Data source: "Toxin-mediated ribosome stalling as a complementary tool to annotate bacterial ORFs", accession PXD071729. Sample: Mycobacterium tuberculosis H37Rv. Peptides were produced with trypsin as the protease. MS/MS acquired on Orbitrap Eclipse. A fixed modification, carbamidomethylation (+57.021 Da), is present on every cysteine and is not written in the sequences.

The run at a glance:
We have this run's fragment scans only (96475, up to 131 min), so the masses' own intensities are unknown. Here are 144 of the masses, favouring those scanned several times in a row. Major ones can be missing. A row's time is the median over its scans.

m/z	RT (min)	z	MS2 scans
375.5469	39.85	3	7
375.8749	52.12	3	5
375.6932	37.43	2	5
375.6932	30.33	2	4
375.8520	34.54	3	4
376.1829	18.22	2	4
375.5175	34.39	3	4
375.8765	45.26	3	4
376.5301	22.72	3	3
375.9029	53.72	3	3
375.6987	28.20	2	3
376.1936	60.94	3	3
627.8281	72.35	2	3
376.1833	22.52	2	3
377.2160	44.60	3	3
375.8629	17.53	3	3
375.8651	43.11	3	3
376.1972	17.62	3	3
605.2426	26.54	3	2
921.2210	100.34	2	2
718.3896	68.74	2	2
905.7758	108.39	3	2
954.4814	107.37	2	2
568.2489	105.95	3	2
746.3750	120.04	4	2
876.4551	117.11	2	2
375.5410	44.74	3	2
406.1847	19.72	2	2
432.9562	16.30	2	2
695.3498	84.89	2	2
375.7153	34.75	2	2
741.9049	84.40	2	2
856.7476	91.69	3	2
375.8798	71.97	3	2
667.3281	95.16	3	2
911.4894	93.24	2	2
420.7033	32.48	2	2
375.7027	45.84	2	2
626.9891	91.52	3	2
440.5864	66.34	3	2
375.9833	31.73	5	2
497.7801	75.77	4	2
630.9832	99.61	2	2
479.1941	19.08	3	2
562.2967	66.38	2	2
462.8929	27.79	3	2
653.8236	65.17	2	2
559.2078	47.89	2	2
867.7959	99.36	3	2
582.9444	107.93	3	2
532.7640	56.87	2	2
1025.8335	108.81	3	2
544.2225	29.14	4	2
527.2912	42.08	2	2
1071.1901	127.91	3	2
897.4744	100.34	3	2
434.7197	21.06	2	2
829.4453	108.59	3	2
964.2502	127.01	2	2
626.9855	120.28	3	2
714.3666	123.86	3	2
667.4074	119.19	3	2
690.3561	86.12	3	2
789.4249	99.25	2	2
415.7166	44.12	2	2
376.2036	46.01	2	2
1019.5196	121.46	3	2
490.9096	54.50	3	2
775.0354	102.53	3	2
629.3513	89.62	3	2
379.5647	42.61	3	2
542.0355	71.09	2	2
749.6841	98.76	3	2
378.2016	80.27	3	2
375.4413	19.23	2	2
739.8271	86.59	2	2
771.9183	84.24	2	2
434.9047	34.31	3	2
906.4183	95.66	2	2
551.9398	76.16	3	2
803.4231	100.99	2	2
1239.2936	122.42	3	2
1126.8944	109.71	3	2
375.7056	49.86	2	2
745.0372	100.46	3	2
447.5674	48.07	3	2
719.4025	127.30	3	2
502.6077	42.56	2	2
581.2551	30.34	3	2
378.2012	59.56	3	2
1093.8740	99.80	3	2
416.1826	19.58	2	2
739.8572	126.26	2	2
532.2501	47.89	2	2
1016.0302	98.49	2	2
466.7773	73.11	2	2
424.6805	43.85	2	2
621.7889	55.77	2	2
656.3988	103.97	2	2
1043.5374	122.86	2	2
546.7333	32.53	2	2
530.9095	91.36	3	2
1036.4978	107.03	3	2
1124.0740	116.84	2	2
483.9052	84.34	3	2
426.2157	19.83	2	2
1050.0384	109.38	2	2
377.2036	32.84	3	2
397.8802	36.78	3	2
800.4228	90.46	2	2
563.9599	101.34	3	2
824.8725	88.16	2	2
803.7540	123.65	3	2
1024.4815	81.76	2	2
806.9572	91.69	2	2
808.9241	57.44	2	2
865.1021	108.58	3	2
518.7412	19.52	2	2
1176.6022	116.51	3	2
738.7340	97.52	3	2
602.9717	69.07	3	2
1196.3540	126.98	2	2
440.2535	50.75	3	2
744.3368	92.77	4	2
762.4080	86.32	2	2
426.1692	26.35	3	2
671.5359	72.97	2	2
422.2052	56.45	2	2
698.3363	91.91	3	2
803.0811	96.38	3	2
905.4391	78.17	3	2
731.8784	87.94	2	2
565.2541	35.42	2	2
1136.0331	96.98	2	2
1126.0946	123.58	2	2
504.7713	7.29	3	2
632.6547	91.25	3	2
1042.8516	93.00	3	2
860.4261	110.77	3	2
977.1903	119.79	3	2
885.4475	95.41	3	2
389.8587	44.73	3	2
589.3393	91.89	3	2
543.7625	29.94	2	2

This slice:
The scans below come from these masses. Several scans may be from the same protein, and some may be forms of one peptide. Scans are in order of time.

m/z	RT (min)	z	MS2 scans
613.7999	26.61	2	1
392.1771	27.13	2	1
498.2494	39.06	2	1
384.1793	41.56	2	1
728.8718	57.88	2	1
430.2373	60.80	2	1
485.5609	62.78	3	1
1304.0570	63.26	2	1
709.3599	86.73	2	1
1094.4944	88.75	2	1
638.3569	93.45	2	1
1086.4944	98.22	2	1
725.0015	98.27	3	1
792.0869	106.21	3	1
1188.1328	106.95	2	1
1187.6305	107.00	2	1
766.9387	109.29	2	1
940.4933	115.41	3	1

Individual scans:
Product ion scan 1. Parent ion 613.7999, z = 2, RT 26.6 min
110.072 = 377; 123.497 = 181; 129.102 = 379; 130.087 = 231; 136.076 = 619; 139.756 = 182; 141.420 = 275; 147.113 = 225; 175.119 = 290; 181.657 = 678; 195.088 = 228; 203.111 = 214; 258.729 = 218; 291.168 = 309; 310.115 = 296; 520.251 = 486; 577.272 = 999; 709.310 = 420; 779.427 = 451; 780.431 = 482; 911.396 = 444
Interpreted peaks: 147.113 [y1+ +K] | 291.168 [y3+ +GS] | 780.431 [y7+] | 195.088 [b2+ +HG] | 310.115 [b3+ +D] | 709.310 [b6+ +HYV] | 129.102 [y1-H2O+] | 130.087 [y1-NH3+] | 110.072 [immonium H] | 136.076 [immonium Y]
Best hit: HGDHYVLNGSK (0.99)
Source protein: Probable acyl-CoA dehydrogenase FadE20 (fadE20, O33229)

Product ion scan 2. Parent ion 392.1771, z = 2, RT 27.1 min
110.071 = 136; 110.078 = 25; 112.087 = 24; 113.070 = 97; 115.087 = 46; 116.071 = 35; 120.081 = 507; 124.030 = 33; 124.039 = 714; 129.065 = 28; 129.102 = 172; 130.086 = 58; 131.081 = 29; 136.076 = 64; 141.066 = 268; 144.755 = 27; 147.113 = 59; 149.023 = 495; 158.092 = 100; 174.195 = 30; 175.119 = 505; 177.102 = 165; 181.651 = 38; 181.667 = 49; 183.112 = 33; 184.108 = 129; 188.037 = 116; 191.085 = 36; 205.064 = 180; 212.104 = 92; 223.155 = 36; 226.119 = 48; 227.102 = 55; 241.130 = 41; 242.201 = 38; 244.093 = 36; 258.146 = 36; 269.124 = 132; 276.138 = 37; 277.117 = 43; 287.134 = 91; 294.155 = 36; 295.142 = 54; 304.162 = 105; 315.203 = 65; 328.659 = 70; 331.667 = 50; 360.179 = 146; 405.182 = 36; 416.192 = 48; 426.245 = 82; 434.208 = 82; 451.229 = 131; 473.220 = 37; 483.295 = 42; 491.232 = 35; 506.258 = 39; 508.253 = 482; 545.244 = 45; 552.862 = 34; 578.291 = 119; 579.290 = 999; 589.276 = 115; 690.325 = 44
Interpreted peaks: 175.119 [y1+ +R] | 304.162 [y2+ +E] | 451.229 [y3+ +F] | 508.253 [y4+ +G] | 579.290 [y5+ +A] | 205.064 [b2+ +GM[Oxidation]] | 158.092 [y1-NH3+] | 287.134 [y2-NH3+] | 434.208 [y3-NH3+] | 491.232 [y4-NH3+] | 141.066 [b2-CH4SO+] | 212.104 [b3-CH4SO+] | 269.124 [b4-CH4SO+] | 416.192 [b5-CH4SO+] | 360.179 [p-CH4SO++] | 129.065 [internal AG] | 277.117 [internal FE] | 112.087 [immonium R-NH3] | 120.081 [immonium F]
Best hit: GM[Oxidation]AGFER (0.99)
Source protein: Probable acyl-CoA dehydrogenase FadE20 (fadE20, O33229)

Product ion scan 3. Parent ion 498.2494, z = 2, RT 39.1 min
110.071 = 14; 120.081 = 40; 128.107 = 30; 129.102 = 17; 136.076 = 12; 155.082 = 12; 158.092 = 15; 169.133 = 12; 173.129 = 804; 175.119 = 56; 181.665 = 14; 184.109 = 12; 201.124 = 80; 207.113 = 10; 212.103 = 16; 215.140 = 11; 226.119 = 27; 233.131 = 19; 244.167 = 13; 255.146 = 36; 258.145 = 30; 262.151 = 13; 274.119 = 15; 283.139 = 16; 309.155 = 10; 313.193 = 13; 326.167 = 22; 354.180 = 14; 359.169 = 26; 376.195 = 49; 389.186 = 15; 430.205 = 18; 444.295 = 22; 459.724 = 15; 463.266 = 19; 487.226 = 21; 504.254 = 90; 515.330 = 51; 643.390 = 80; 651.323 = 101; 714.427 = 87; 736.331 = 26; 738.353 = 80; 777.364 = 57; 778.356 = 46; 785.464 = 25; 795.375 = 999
Interpreted peaks: 175.119 [y1+ +R] | 262.151 [y2+ +S] | 376.195 [y3+ +N] | 504.254 [y4+ +Q] | 651.323 [y5+ +F] | 326.167 [y5++] | 738.353 [y6+ +S] | 795.375 [y7+ +G] | 201.124 [b2+ +SI] | 258.145 [b3+ +G] | 158.092 [y1-NH3+] | 359.169 [y3-NH3+] | 487.226 [y4-NH3+] | 777.364 [y7-H2O+] | 778.356 [y7-NH3+] | 389.186 [y7-H2O++] | 173.129 [a2+] | 120.081 [immonium F]
Best hit: SIGSFQNSR (0.99)
Source protein: Probable acyl-CoA dehydrogenase FadE20 (fadE20, O33229)

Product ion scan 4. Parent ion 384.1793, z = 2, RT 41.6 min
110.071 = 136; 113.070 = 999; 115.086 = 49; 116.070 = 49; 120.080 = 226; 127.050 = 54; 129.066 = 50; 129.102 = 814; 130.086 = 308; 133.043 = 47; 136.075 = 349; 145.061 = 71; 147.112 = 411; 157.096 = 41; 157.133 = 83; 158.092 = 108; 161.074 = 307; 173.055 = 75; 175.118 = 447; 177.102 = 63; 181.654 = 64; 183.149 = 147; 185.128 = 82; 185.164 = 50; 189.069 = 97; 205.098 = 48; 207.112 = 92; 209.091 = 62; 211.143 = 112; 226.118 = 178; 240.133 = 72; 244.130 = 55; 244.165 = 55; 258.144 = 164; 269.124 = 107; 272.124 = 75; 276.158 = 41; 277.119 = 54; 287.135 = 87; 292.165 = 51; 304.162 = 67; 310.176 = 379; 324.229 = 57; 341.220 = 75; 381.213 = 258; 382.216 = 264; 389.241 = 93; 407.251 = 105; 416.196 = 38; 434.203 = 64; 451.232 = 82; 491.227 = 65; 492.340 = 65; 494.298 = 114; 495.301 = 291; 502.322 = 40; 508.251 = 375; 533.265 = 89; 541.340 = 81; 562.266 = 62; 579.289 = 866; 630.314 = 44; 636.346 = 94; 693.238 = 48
Relative to scan 2, this peptide measures about 16.00 Da lighter. Recurring here: that scan's y1+, y2+, y3+, y4+ and y5+. Moved by the same mass: scan 2's b2+ to 189.069.
Interpreted peaks: 175.118 [y1+ +R] | 304.162 [y2+ +E] | 451.232 [y3+ +F] | 508.251 [y4+ +G] | 579.289 [y5+ +A] | 189.069 [b2+ +GM] | 158.092 [y1-NH3+] | 287.135 [y2-NH3+] | 434.203 [y3-NH3+] | 491.227 [y4-NH3+] | 562.266 [y5-NH3+] | 161.074 [a2+] | 120.080 [immonium F]
Best hit: GMAGFER (0.99)
Source protein: Probable acyl-CoA dehydrogenase FadE20 (fadE20, O33229)

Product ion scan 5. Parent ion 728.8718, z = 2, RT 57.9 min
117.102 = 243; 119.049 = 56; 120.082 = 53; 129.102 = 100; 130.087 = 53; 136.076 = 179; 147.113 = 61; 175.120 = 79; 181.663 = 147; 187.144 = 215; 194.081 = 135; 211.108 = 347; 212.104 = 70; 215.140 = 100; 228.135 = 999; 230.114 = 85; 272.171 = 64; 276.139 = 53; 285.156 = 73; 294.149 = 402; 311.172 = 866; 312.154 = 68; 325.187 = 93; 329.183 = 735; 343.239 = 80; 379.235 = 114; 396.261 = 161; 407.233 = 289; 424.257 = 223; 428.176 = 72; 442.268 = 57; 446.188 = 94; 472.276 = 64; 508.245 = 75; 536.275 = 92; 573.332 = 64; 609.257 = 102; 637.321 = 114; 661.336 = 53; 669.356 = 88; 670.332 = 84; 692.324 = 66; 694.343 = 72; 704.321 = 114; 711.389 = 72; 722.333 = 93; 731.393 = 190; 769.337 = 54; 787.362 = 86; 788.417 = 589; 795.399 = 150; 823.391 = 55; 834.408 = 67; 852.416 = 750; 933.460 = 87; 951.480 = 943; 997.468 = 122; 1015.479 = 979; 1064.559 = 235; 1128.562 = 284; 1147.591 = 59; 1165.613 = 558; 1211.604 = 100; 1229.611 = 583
Interpreted peaks: 147.113 [y1+ +K] | 294.149 [y2+ +M[Oxidation]] | 407.233 [y3+ +I] | 536.275 [y4+ +E] | 637.321 [y5+ +T] | 795.399 [y7+ +GT] | 852.416 [y8+ +G] | 1015.479 [y9+ +Y] | 508.245 [y9++] | 1128.562 [y10+ +I] | 1229.611 [y11+ +T] | 228.135 [b2+ +VQ] | 329.183 [b3+ +T] | 442.268 [b4+ +I] | 129.102 [y1-H2O+] | 130.087 [y1-NH3+] | 276.139 [y2-H2O+] | 472.276 [y4-CH4SO+] | 731.393 [y7-CH4SO+] | 788.417 [y8-CH4SO+] | 834.408 [y8-H2O+] | 951.480 [y9-CH4SO+] | 997.468 [y9-H2O+] | 1064.559 [y10-CH4SO+] | 1165.613 [y11-CH4SO+] | 1211.604 [y11-H2O+] | 670.332 [y12-H2O++] | 211.108 [b2-NH3+] | 311.172 [b3-H2O+] | 312.154 [b3-NH3+] | 424.257 [b4-H2O+] | 187.144 [internal TI-CO] | 212.104 [internal QT-H2O] | 215.140 [internal TI] | 230.114 [internal QT] | 136.076 [immonium Y]
Best hit: VQTIYGGTTEIM[Oxidation]K (0.99)
Source protein: Probable acyl-CoA dehydrogenase FadE20 (fadE20, O33229)

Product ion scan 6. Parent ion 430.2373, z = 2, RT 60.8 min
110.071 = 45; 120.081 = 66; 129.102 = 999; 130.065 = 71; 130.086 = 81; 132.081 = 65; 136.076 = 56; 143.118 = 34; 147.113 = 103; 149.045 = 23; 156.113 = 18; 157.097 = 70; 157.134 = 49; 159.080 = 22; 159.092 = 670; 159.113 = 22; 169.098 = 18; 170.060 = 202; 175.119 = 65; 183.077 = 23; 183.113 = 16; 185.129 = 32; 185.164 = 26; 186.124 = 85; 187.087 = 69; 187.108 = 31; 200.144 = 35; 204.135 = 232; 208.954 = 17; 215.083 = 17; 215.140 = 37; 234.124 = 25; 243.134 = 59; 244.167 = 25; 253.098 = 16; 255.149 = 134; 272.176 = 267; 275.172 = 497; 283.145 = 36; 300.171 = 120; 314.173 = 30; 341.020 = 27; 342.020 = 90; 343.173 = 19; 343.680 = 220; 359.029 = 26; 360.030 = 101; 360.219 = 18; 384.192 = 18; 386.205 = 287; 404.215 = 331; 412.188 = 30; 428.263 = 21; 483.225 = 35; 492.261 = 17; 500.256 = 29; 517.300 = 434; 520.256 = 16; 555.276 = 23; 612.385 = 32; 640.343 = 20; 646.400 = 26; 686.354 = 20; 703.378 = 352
Interpreted peaks: 147.113 [y1+ +K] | 204.135 [y2+ +G] | 275.172 [y3+ +A] | 404.215 [y4+ +E] | 517.300 [y5+ +L] | 703.378 [y6+ +W] | 157.097 [b2+ +GV] | 130.086 [y1-NH3+] | 186.124 [y2-H2O+] | 187.108 [y2-NH3+] | 386.205 [y4-H2O+] | 686.354 [y6-NH3+] | 343.680 [y6-NH3++] | 129.102 [a2+] | 215.140 [internal LE-CO] | 243.134 [internal LE] | 272.176 [internal WL-CO] | 300.171 [internal WL] | 314.173 [internal LEA] | 159.092 [immonium W]
Best hit: GVWLEAGK (0.99)
Source protein: Probable acyl-CoA dehydrogenase FadE20 (fadE20, O33229)

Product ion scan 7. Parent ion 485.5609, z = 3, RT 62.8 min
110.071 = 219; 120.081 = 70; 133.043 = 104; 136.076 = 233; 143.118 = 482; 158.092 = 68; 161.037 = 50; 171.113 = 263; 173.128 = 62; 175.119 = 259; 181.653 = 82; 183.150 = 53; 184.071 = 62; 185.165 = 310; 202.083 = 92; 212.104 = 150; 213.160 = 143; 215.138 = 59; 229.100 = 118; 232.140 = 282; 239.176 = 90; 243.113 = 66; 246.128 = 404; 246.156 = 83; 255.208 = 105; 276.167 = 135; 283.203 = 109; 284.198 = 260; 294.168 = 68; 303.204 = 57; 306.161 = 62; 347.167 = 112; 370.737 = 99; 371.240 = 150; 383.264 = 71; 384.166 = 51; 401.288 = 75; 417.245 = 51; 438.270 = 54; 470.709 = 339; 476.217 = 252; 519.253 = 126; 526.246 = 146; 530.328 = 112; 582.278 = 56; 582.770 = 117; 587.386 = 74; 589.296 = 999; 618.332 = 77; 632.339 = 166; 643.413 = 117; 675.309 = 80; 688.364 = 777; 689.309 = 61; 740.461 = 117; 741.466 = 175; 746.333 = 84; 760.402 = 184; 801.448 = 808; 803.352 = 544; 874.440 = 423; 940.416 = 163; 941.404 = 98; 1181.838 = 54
Interpreted peaks: 175.119 [y1+ +R] | 306.161 [y2+ +M] | 526.246 [y4+ +GY] | 689.309 [y5+ +Y] | 746.333 [y6+ +G] | 803.352 [y7+ +G] | 940.416 [y8+ +H] | 470.709 [y8++] | 158.092 [y1-NH3+] | 582.770 [y10-NH3++] | 133.043 [a1+] | 246.128 [a2+] | 110.071 [immonium H] | 136.076 [immonium Y]
Best hit: CLQLHGGYGYMR (0.99)
Source protein: Probable acyl-CoA dehydrogenase FadE20 (fadE20, O33229)
Probably co-isolated: AVLVLEDGR [z=2] - 171.113 [b2+] | 232.140 [y2+] | 284.198 [b3+] | 347.167 [y3+] | 383.264 [b4+] | 589.296 [y5+] | 688.364 [y6+] | 801.448 [y7+]

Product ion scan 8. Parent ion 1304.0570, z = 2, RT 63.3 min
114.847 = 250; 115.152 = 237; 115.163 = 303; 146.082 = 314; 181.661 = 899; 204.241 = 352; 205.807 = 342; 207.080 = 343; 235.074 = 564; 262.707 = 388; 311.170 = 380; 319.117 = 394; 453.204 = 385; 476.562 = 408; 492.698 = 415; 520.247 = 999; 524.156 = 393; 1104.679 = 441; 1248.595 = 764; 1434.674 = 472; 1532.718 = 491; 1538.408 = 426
Interpreted peaks: no assignments
Best hit: none found

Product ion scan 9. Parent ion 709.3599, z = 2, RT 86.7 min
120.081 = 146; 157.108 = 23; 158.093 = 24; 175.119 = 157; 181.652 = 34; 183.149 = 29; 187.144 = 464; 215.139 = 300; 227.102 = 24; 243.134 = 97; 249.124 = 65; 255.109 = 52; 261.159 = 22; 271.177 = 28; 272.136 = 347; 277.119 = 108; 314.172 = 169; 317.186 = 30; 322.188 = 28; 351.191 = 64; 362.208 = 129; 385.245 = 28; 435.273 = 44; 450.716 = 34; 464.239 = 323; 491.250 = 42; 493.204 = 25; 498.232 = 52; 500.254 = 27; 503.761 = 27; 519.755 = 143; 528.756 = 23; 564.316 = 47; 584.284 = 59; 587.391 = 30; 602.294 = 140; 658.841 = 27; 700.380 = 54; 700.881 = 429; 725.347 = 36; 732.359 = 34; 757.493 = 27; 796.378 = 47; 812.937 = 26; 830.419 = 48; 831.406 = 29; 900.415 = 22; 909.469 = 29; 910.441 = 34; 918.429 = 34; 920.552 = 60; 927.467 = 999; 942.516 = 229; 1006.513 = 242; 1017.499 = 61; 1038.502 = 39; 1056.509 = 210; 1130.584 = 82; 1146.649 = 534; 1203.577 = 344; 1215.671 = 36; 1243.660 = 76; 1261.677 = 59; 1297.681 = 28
Interpreted peaks: 175.119 [y1+ +R] | 322.188 [y2+ +F] | 435.273 [y3+ +L] | 564.316 [y4+ +E] | 351.191 [y5++ +H] | 830.419 [y6+ +E] | 927.467 [y7+ +P] | 464.239 [y7++] | 1056.509 [y8+ +E] | 528.756 [y8++] | 1203.577 [y9+ +F] | 602.294 [y9++] | 658.841 [y10++ +L] | 215.139 [b2+ +TL] | 362.208 [b3+ +F] | 491.250 [b4+ +E] | 157.108 [y1-H2O+] | 158.093 [y1-NH3+] | 910.441 [y7-NH3+] | 1038.502 [y8-H2O+] | 519.755 [y8-H2O++] | 187.144 [a2+] | 227.102 [internal EP] | 249.124 [internal FE-CO] | 261.159 [internal LF] | 277.119 [internal FE] | 493.204 [internal EPEH] | 120.081 [immonium F]
Best hit: TLFEPEHELFR (0.99)
Source protein: Probable acyl-CoA dehydrogenase FadE20 (fadE20, O33229)
Probably co-isolated: IEAVPIAGFAQM[Oxidation]R [z=2] - 243.134 [b2+] | 314.172 [b3+] | 796.378 [y7+] | 909.469 [y8+] | 1006.513 [y9+]

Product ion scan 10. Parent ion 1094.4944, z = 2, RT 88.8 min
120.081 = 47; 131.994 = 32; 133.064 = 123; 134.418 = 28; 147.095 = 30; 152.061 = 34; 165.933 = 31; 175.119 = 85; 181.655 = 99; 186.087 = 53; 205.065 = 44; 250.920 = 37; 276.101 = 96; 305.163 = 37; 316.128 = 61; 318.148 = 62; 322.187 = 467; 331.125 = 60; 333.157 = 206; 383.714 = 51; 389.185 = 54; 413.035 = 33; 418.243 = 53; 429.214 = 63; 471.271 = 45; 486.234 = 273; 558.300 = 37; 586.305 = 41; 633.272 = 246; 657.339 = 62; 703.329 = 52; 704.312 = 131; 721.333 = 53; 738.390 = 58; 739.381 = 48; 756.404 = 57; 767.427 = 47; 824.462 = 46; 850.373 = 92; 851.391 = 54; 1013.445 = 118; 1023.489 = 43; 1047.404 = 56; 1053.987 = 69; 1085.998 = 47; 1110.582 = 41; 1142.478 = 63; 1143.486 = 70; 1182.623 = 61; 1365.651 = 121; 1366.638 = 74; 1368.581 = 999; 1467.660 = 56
Interpreted peaks: 175.119 [y1+ +R] | 322.187 [y2+ +F] | 850.373 [y9+] | 1013.445 [y10+ +Y] | 1142.478 [y11+ +E] | 1368.581 [y13+ +PE] | 1467.660 [y14+ +V] | 186.087 [b2+ +QG] | 333.157 [b3+ +F] | 721.333 [b7+] | 316.128 [b3-NH3+] | 429.214 [b4-NH3+] | 486.234 [b5-NH3+] | 633.272 [b6-NH3+] | 657.339 [b7-CH4SO+] | 703.329 [b7-H2O+] | 704.312 [b7-NH3+] | 756.404 [b8-CH4SO+] | 305.163 [a3+] | 205.065 [internal GM[Oxidation]] | 276.101 [internal GM[Oxidation]A] | 318.148 [internal LGM[Oxidation]] | 389.185 [internal LGM[Oxidation]A] | 120.081 [immonium F] | 1143.486 [y11+ M+1]
Best hit: QGFLGM[Oxidation]AVPEEYGGGGNADFR (0.90)
Source protein: Probable acyl-CoA dehydrogenase FadE20 (fadE20, O33229)

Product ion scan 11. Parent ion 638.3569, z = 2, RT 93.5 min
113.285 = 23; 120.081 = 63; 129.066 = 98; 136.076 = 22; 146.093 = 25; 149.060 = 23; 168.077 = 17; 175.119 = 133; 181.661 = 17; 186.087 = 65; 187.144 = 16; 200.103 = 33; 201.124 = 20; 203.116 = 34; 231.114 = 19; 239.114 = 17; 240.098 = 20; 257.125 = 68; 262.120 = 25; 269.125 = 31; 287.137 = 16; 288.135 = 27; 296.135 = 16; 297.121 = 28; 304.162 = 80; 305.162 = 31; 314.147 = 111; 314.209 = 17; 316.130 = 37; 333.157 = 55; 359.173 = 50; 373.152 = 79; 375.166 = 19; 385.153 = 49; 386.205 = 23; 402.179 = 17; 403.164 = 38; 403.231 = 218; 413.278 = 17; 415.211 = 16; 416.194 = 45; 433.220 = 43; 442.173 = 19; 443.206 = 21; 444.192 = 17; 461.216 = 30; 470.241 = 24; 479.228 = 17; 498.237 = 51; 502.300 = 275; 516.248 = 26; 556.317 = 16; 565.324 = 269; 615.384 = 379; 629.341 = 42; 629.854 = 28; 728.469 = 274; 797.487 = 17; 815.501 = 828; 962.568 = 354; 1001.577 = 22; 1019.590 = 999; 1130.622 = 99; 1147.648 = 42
Interpreted peaks: 175.119 [y1+ +R] | 304.162 [y2+ +E] | 403.231 [y3+ +V] | 502.300 [y4+ +V] | 615.384 [y5+ +L] | 728.469 [y6+ +L] | 815.501 [y7+ +S] | 962.568 [y8+ +F] | 1019.590 [y9+ +G] | 1147.648 [y10+ +Q] | 129.066 [b2+ +GA] | 257.125 [b3+ +Q] | 314.147 [b4+ +G] | 461.216 [b5+ +F] | 287.137 [y2-NH3+] | 386.205 [y3-NH3+] | 797.487 [y7-H2O+] | 1001.577 [y9-H2O+] | 1130.622 [y10-NH3+] | 565.324 [y10-H2O++] | 239.114 [b3-H2O+] | 240.098 [b3-NH3+] | 296.135 [b4-H2O+] | 297.121 [b4-NH3+] | 443.206 [b5-H2O+] | 444.192 [b5-NH3+] | 433.220 [a5+] | 186.087 [internal QG] | 200.103 [internal AQ] | 201.124 [internal SL] | 314.209 [internal SLL] | 333.157 [internal QGF] | 413.278 [internal SLLV] | 120.081 [immonium F]
Best hit: GAQGFSLLVVER (0.99)
Source protein: Probable acyl-CoA dehydrogenase FadE20 (fadE20, O33229)

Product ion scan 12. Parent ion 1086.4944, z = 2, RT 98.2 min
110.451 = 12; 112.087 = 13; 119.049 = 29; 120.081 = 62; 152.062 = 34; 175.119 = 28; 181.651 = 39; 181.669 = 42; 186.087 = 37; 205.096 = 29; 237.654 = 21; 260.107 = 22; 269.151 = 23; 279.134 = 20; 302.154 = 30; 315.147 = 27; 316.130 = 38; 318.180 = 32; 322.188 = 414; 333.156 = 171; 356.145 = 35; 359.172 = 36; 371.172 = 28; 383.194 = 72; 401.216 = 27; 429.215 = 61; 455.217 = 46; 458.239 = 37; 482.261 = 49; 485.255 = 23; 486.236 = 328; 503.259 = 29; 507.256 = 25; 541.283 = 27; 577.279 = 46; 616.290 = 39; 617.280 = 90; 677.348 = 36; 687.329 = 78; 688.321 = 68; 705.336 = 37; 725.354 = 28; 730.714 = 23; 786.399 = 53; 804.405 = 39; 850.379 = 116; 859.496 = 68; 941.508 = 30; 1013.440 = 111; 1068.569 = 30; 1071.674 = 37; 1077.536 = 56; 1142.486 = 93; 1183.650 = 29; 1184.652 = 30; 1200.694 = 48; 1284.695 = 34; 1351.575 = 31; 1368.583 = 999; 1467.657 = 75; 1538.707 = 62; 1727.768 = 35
Relative to scan 10, the neutral mass is about 16.00 Da lighter. Recurring here: that scan's b3+, y1+, y2+, y9+, y10+, y11+, y13+ and y14+. Shifted by that mass: scan 10's b7+ to 705.336.
Interpreted peaks: 175.119 [y1+ +R] | 322.188 [y2+ +F] | 850.379 [y9+] | 1013.440 [y10+ +Y] | 1142.486 [y11+ +E] | 1368.583 [y13+ +PE] | 1467.657 [y14+ +V] | 1538.707 [y15+ +A] | 186.087 [b2+ +QG] | 333.156 [b3+ +F] | 503.259 [b5+ +LG] | 705.336 [b7+ +MA] | 804.405 [b8+ +V] | 1351.575 [y13-NH3+] | 315.147 [b3-H2O+] | 316.130 [b3-NH3+] | 429.215 [b4-NH3+] | 485.255 [b5-H2O+] | 486.236 [b5-NH3+] | 616.290 [b6-H2O+] | 617.280 [b6-NH3+] | 687.329 [b7-H2O+] | 688.321 [b7-NH3+] | 786.399 [b8-H2O+] | 677.348 [a7+] | 205.096 [internal GF] | 260.107 [internal GMA] | 302.154 [internal LGM] | 318.180 [internal GFL] | 356.145 [internal PEE] | 359.172 [internal GMAV] | 455.217 [internal VPEE] | 112.087 [immonium R-NH3] | 120.081 [immonium F]
Best hit: QGFLGMAVPEEYGGGGNADFR (0.99)
Source protein: Probable acyl-CoA dehydrogenase FadE20 (fadE20, O33229)

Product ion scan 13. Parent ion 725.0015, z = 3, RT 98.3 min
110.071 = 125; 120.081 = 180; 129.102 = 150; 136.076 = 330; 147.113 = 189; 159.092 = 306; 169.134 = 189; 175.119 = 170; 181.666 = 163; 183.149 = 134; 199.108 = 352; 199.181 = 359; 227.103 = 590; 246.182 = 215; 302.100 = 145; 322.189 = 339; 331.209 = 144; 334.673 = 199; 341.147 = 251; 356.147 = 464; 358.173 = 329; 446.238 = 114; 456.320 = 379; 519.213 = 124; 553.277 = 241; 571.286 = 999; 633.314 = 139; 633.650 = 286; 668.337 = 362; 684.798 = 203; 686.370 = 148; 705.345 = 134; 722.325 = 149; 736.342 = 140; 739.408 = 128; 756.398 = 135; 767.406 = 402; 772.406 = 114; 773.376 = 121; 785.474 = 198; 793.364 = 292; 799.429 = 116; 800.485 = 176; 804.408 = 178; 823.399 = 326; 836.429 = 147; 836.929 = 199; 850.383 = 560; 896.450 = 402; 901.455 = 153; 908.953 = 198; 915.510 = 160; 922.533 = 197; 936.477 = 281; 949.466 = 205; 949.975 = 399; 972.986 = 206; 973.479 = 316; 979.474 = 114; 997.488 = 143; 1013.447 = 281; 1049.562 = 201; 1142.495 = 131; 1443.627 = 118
Interpreted peaks: 175.119 [y1+ +R] | 322.189 [y2+ +F] | 736.342 [y7+] | 793.364 [y8+ +G] | 850.383 [y9+ +G] | 1013.447 [y10+ +Y] | 1142.495 [y11+ +E] | 684.798 [y13++ +PE] | 446.238 [b4+] | 705.345 [b7+ +GMA] | 804.408 [b8+ +V] | 901.455 [b9+ +P] | 356.147 [internal PEE] | 519.213 [internal PEEY] | 120.081 [immonium F] | 136.076 [immonium Y]
Best hit: QGFLGMAVPEEYGGGGNADFR picked at isotope +1 (0.99)
Source protein: Probable acyl-CoA dehydrogenase FadE20 (fadE20, O33229)

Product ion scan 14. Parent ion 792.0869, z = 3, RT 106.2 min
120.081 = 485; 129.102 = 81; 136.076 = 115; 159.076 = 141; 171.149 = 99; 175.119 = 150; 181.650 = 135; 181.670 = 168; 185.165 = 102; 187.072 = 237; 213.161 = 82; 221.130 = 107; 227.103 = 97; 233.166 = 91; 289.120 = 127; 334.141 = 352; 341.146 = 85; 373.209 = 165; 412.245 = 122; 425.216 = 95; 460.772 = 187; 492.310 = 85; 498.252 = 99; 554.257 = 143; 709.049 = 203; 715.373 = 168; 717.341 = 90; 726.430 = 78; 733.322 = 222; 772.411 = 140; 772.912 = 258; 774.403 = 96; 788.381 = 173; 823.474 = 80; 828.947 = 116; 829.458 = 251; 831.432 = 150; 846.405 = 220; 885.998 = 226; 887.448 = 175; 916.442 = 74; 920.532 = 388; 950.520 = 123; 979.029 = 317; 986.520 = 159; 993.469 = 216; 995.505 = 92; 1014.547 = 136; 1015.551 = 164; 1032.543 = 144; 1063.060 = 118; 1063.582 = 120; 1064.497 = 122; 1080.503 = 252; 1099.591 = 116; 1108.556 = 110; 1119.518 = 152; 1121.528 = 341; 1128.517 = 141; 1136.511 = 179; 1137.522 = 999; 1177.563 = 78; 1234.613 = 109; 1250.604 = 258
Interpreted peaks: 373.209 [y3+ +PEK] | 717.341 [y6+ +QTD] | 788.381 [y7+ +A] | 887.448 [y8+ +V] | 986.520 [y9+ +V] | 1099.591 [y10+ +I] | 1063.582 [y20++] | 129.102 [y1-H2O+] | 221.130 [a2+] | 120.081 [immonium F]
Best hit: TFITNGINSDLVIVVAQTDPEK (0.90)
Source protein: Probable acyl-CoA dehydrogenase FadE20 (fadE20, O33229)

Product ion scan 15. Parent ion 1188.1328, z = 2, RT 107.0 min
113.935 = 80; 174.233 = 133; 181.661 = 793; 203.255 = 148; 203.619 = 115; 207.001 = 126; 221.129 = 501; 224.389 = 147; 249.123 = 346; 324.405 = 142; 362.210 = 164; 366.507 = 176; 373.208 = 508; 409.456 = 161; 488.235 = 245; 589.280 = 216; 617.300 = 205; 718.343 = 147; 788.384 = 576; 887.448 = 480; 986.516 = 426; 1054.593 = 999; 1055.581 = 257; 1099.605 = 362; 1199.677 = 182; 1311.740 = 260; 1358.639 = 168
Interpreted peaks: 373.208 [y3+ +PEK] | 488.235 [y4+ +D] | 589.280 [y5+ +T] | 788.384 [y7+ +AQ] | 887.448 [y8+ +V] | 986.516 [y9+ +V] | 1099.605 [y10+ +I] | 1311.740 [y12+ +LV] | 249.123 [b2+ +TF] | 362.210 [b3+ +I] | 617.300 [b6-NH3+] | 221.129 [a2+]
Best hit: TFITNGINSDLVIVVAQTDPEK picked at isotope +1 (0.90)
Source protein: Probable acyl-CoA dehydrogenase FadE20 (fadE20, O33229)

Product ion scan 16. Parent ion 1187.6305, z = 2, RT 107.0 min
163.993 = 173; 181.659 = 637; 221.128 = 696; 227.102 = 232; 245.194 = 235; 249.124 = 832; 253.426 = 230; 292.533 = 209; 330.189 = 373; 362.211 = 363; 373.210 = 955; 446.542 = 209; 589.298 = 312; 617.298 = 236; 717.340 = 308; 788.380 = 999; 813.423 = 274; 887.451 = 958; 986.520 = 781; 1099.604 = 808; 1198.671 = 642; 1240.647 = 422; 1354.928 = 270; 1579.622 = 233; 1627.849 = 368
Same neutral mass as scan 14, in a different charge state. The peaks in common include that scan's y3+, y6+, y7+, y8+, y9+ and y10+.
Interpreted peaks: 373.210 [y3+ +PEK] | 717.340 [y6+ +QTD] | 788.380 [y7+ +A] | 887.451 [y8+ +V] | 986.520 [y9+ +V] | 1099.604 [y10+ +I] | 1198.671 [y11+ +V] | 1627.849 [y15+] | 249.124 [b2+ +TF] | 362.211 [b3+ +I] | 617.298 [b6-NH3+] | 221.128 [a2+] | 227.102 [internal PE]
Best hit: TFITNGINSDLVIVVAQTDPEK (0.90)
Source protein: Probable acyl-CoA dehydrogenase FadE20 (fadE20, O33229)

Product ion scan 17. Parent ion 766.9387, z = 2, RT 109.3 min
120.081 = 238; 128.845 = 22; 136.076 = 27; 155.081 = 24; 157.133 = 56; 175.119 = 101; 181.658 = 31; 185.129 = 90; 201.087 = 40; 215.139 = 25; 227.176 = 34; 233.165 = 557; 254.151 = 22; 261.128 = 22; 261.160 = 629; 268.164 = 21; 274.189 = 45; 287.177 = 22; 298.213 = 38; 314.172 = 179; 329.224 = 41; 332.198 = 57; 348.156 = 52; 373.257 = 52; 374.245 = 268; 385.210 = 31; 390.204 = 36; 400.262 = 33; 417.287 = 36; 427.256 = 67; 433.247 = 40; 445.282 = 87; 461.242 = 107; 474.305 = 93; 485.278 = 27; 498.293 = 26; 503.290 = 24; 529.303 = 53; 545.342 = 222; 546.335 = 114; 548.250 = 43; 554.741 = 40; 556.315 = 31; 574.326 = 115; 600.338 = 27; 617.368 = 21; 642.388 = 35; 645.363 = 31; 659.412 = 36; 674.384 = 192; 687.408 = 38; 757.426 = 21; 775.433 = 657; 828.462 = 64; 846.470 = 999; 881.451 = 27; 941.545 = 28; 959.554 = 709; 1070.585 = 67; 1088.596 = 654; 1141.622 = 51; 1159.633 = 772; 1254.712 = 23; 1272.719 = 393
Interpreted peaks: 175.119 [y1+ +R] | 274.189 [y2+ +V] | 373.257 [y3+ +V] | 474.305 [y4+ +T] | 545.342 [y5+ +A] | 674.384 [y6+ +E] | 775.433 [y7+ +T] | 846.470 [y8+ +A] | 959.554 [y9+ +L] | 1088.596 [y10+ +E] | 1159.633 [y11+ +A] | 1272.719 [y12+ +L] | 261.160 [b2+ +FL] | 374.245 [b3+ +L] | 445.282 [b4+ +A] | 574.326 [b5+ +E] | 687.408 [b6+ +L] | 757.426 [y7-H2O+] | 828.462 [y8-H2O+] | 941.545 [y9-H2O+] | 1070.585 [y10-H2O+] | 1141.622 [y11-H2O+] | 1254.712 [y12-H2O+] | 556.315 [b5-H2O+] | 233.165 [a2+] | 417.287 [a4+] | 659.412 [a6+] | 157.133 [internal LA-CO] | 185.129 [internal LA] | 201.087 [internal AE] | 227.176 [internal LL] | 298.213 [internal LLA] | 314.172 [internal LAE] | 385.210 [internal AELA] | 427.256 [internal LLAE] | 120.081 [immonium F]
Best hit: FLLAELATEATVVR (0.99)
Source protein: Probable acyl-CoA dehydrogenase FadE20 (fadE20, O33229)

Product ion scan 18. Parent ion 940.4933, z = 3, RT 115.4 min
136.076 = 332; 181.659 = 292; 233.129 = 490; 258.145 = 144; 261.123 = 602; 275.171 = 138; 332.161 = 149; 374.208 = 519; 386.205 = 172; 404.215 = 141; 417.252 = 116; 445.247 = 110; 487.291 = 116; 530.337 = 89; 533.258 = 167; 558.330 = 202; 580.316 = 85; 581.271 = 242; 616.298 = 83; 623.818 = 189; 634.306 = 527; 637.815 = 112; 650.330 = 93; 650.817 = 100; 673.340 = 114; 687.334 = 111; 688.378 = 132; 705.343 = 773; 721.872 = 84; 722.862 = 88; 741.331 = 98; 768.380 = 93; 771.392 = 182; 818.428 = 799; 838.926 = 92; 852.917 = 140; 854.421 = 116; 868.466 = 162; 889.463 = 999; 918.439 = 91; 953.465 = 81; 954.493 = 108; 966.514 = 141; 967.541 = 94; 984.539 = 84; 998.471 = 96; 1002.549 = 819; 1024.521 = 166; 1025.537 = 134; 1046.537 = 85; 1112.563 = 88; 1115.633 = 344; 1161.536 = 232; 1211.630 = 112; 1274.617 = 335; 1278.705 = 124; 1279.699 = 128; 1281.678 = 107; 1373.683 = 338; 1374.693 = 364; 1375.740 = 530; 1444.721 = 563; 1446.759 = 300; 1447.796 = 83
Interpreted peaks: 275.171 [y2+ +QK] | 404.215 [y3+ +E] | 533.258 [y4+ +E] | 634.306 [y5+ +T] | 705.343 [y6+ +A] | 818.428 [y7+ +L] | 889.463 [y8+ +A] | 1002.549 [y9+ +L] | 1115.633 [y10+ +L] | 1278.705 [y11+ +Y] | 1375.740 [y12+ +P] | 688.378 [y12++] | 1161.536 [b11+] | 581.271 [b11++] | 1274.617 [b12+ +I] | 637.815 [b12++] | 1373.683 [b13+ +V] | 1444.721 [b14+ +A] | 722.862 [b14++] | 771.392 [b15++ +P] | 852.917 [b16++ +Y] | 258.145 [y2-NH3+] | 386.205 [y3-H2O+] | 616.298 [y5-H2O+] | 984.539 [y9-H2O+] | 233.129 [internal PY-CO] | 261.123 [internal PY] | 332.161 [internal APY] | 374.208 [internal PYL] | 445.247 [internal APYL] | 487.291 [internal PYLL] | 558.330 [internal PYLLA] | 136.076 [immonium Y] | 1279.699 [y11+ M+1] | 1374.693 [b13+ M+1]
Best hit: YSGIGFGLHNDIVAPYLLALATEEQK (0.99)
Source protein: Probable acyl-CoA dehydrogenase FadE20 (fadE20, O33229)

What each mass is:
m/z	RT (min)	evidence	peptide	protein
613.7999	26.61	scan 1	HGDHYVLNGSK	fadE20
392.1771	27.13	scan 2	GM[Oxidation]AGFER	fadE20
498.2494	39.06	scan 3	SIGSFQNSR	fadE20
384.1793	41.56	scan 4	GMAGFER	fadE20
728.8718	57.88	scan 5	VQTIYGGTTEIM[Oxidation]K	fadE20
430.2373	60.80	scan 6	GVWLEAGK	fadE20
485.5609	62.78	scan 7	CLQLHGGYGYMR	fadE20
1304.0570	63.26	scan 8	unassigned	-
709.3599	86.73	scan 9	TLFEPEHELFR	fadE20
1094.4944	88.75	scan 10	QGFLGM[Oxidation]AVPEEYGGGGNADFR	fadE20
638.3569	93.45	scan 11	GAQGFSLLVVER	fadE20
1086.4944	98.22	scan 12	QGFLGMAVPEEYGGGGNADFR	fadE20
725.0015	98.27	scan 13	QGFLGMAVPEEYGGGGNADFR picked at isotope +1	fadE20
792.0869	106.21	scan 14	TFITNGINSDLVIVVAQTDPEK	fadE20
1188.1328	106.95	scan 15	TFITNGINSDLVIVVAQTDPEK picked at isotope +1	fadE20
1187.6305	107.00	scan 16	TFITNGINSDLVIVVAQTDPEK	fadE20
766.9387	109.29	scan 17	FLLAELATEATVVR	fadE20
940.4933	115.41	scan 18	YSGIGFGLHNDIVAPYLLALATEEQK	fadE20

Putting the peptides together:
- Scans 1, 2, 3, 4, 5, 6, 7, 9, 10, 11, 12, 13, 14, 15, 16, 17 and 18: 12 peptides of Probable acyl-CoA dehydrogenase FadE20 (fadE20, O33229). These scans cover residues 10-20, 47-75, 89-114, 151-202, 281-303, 341-352 and 365-377 of its 386 residues.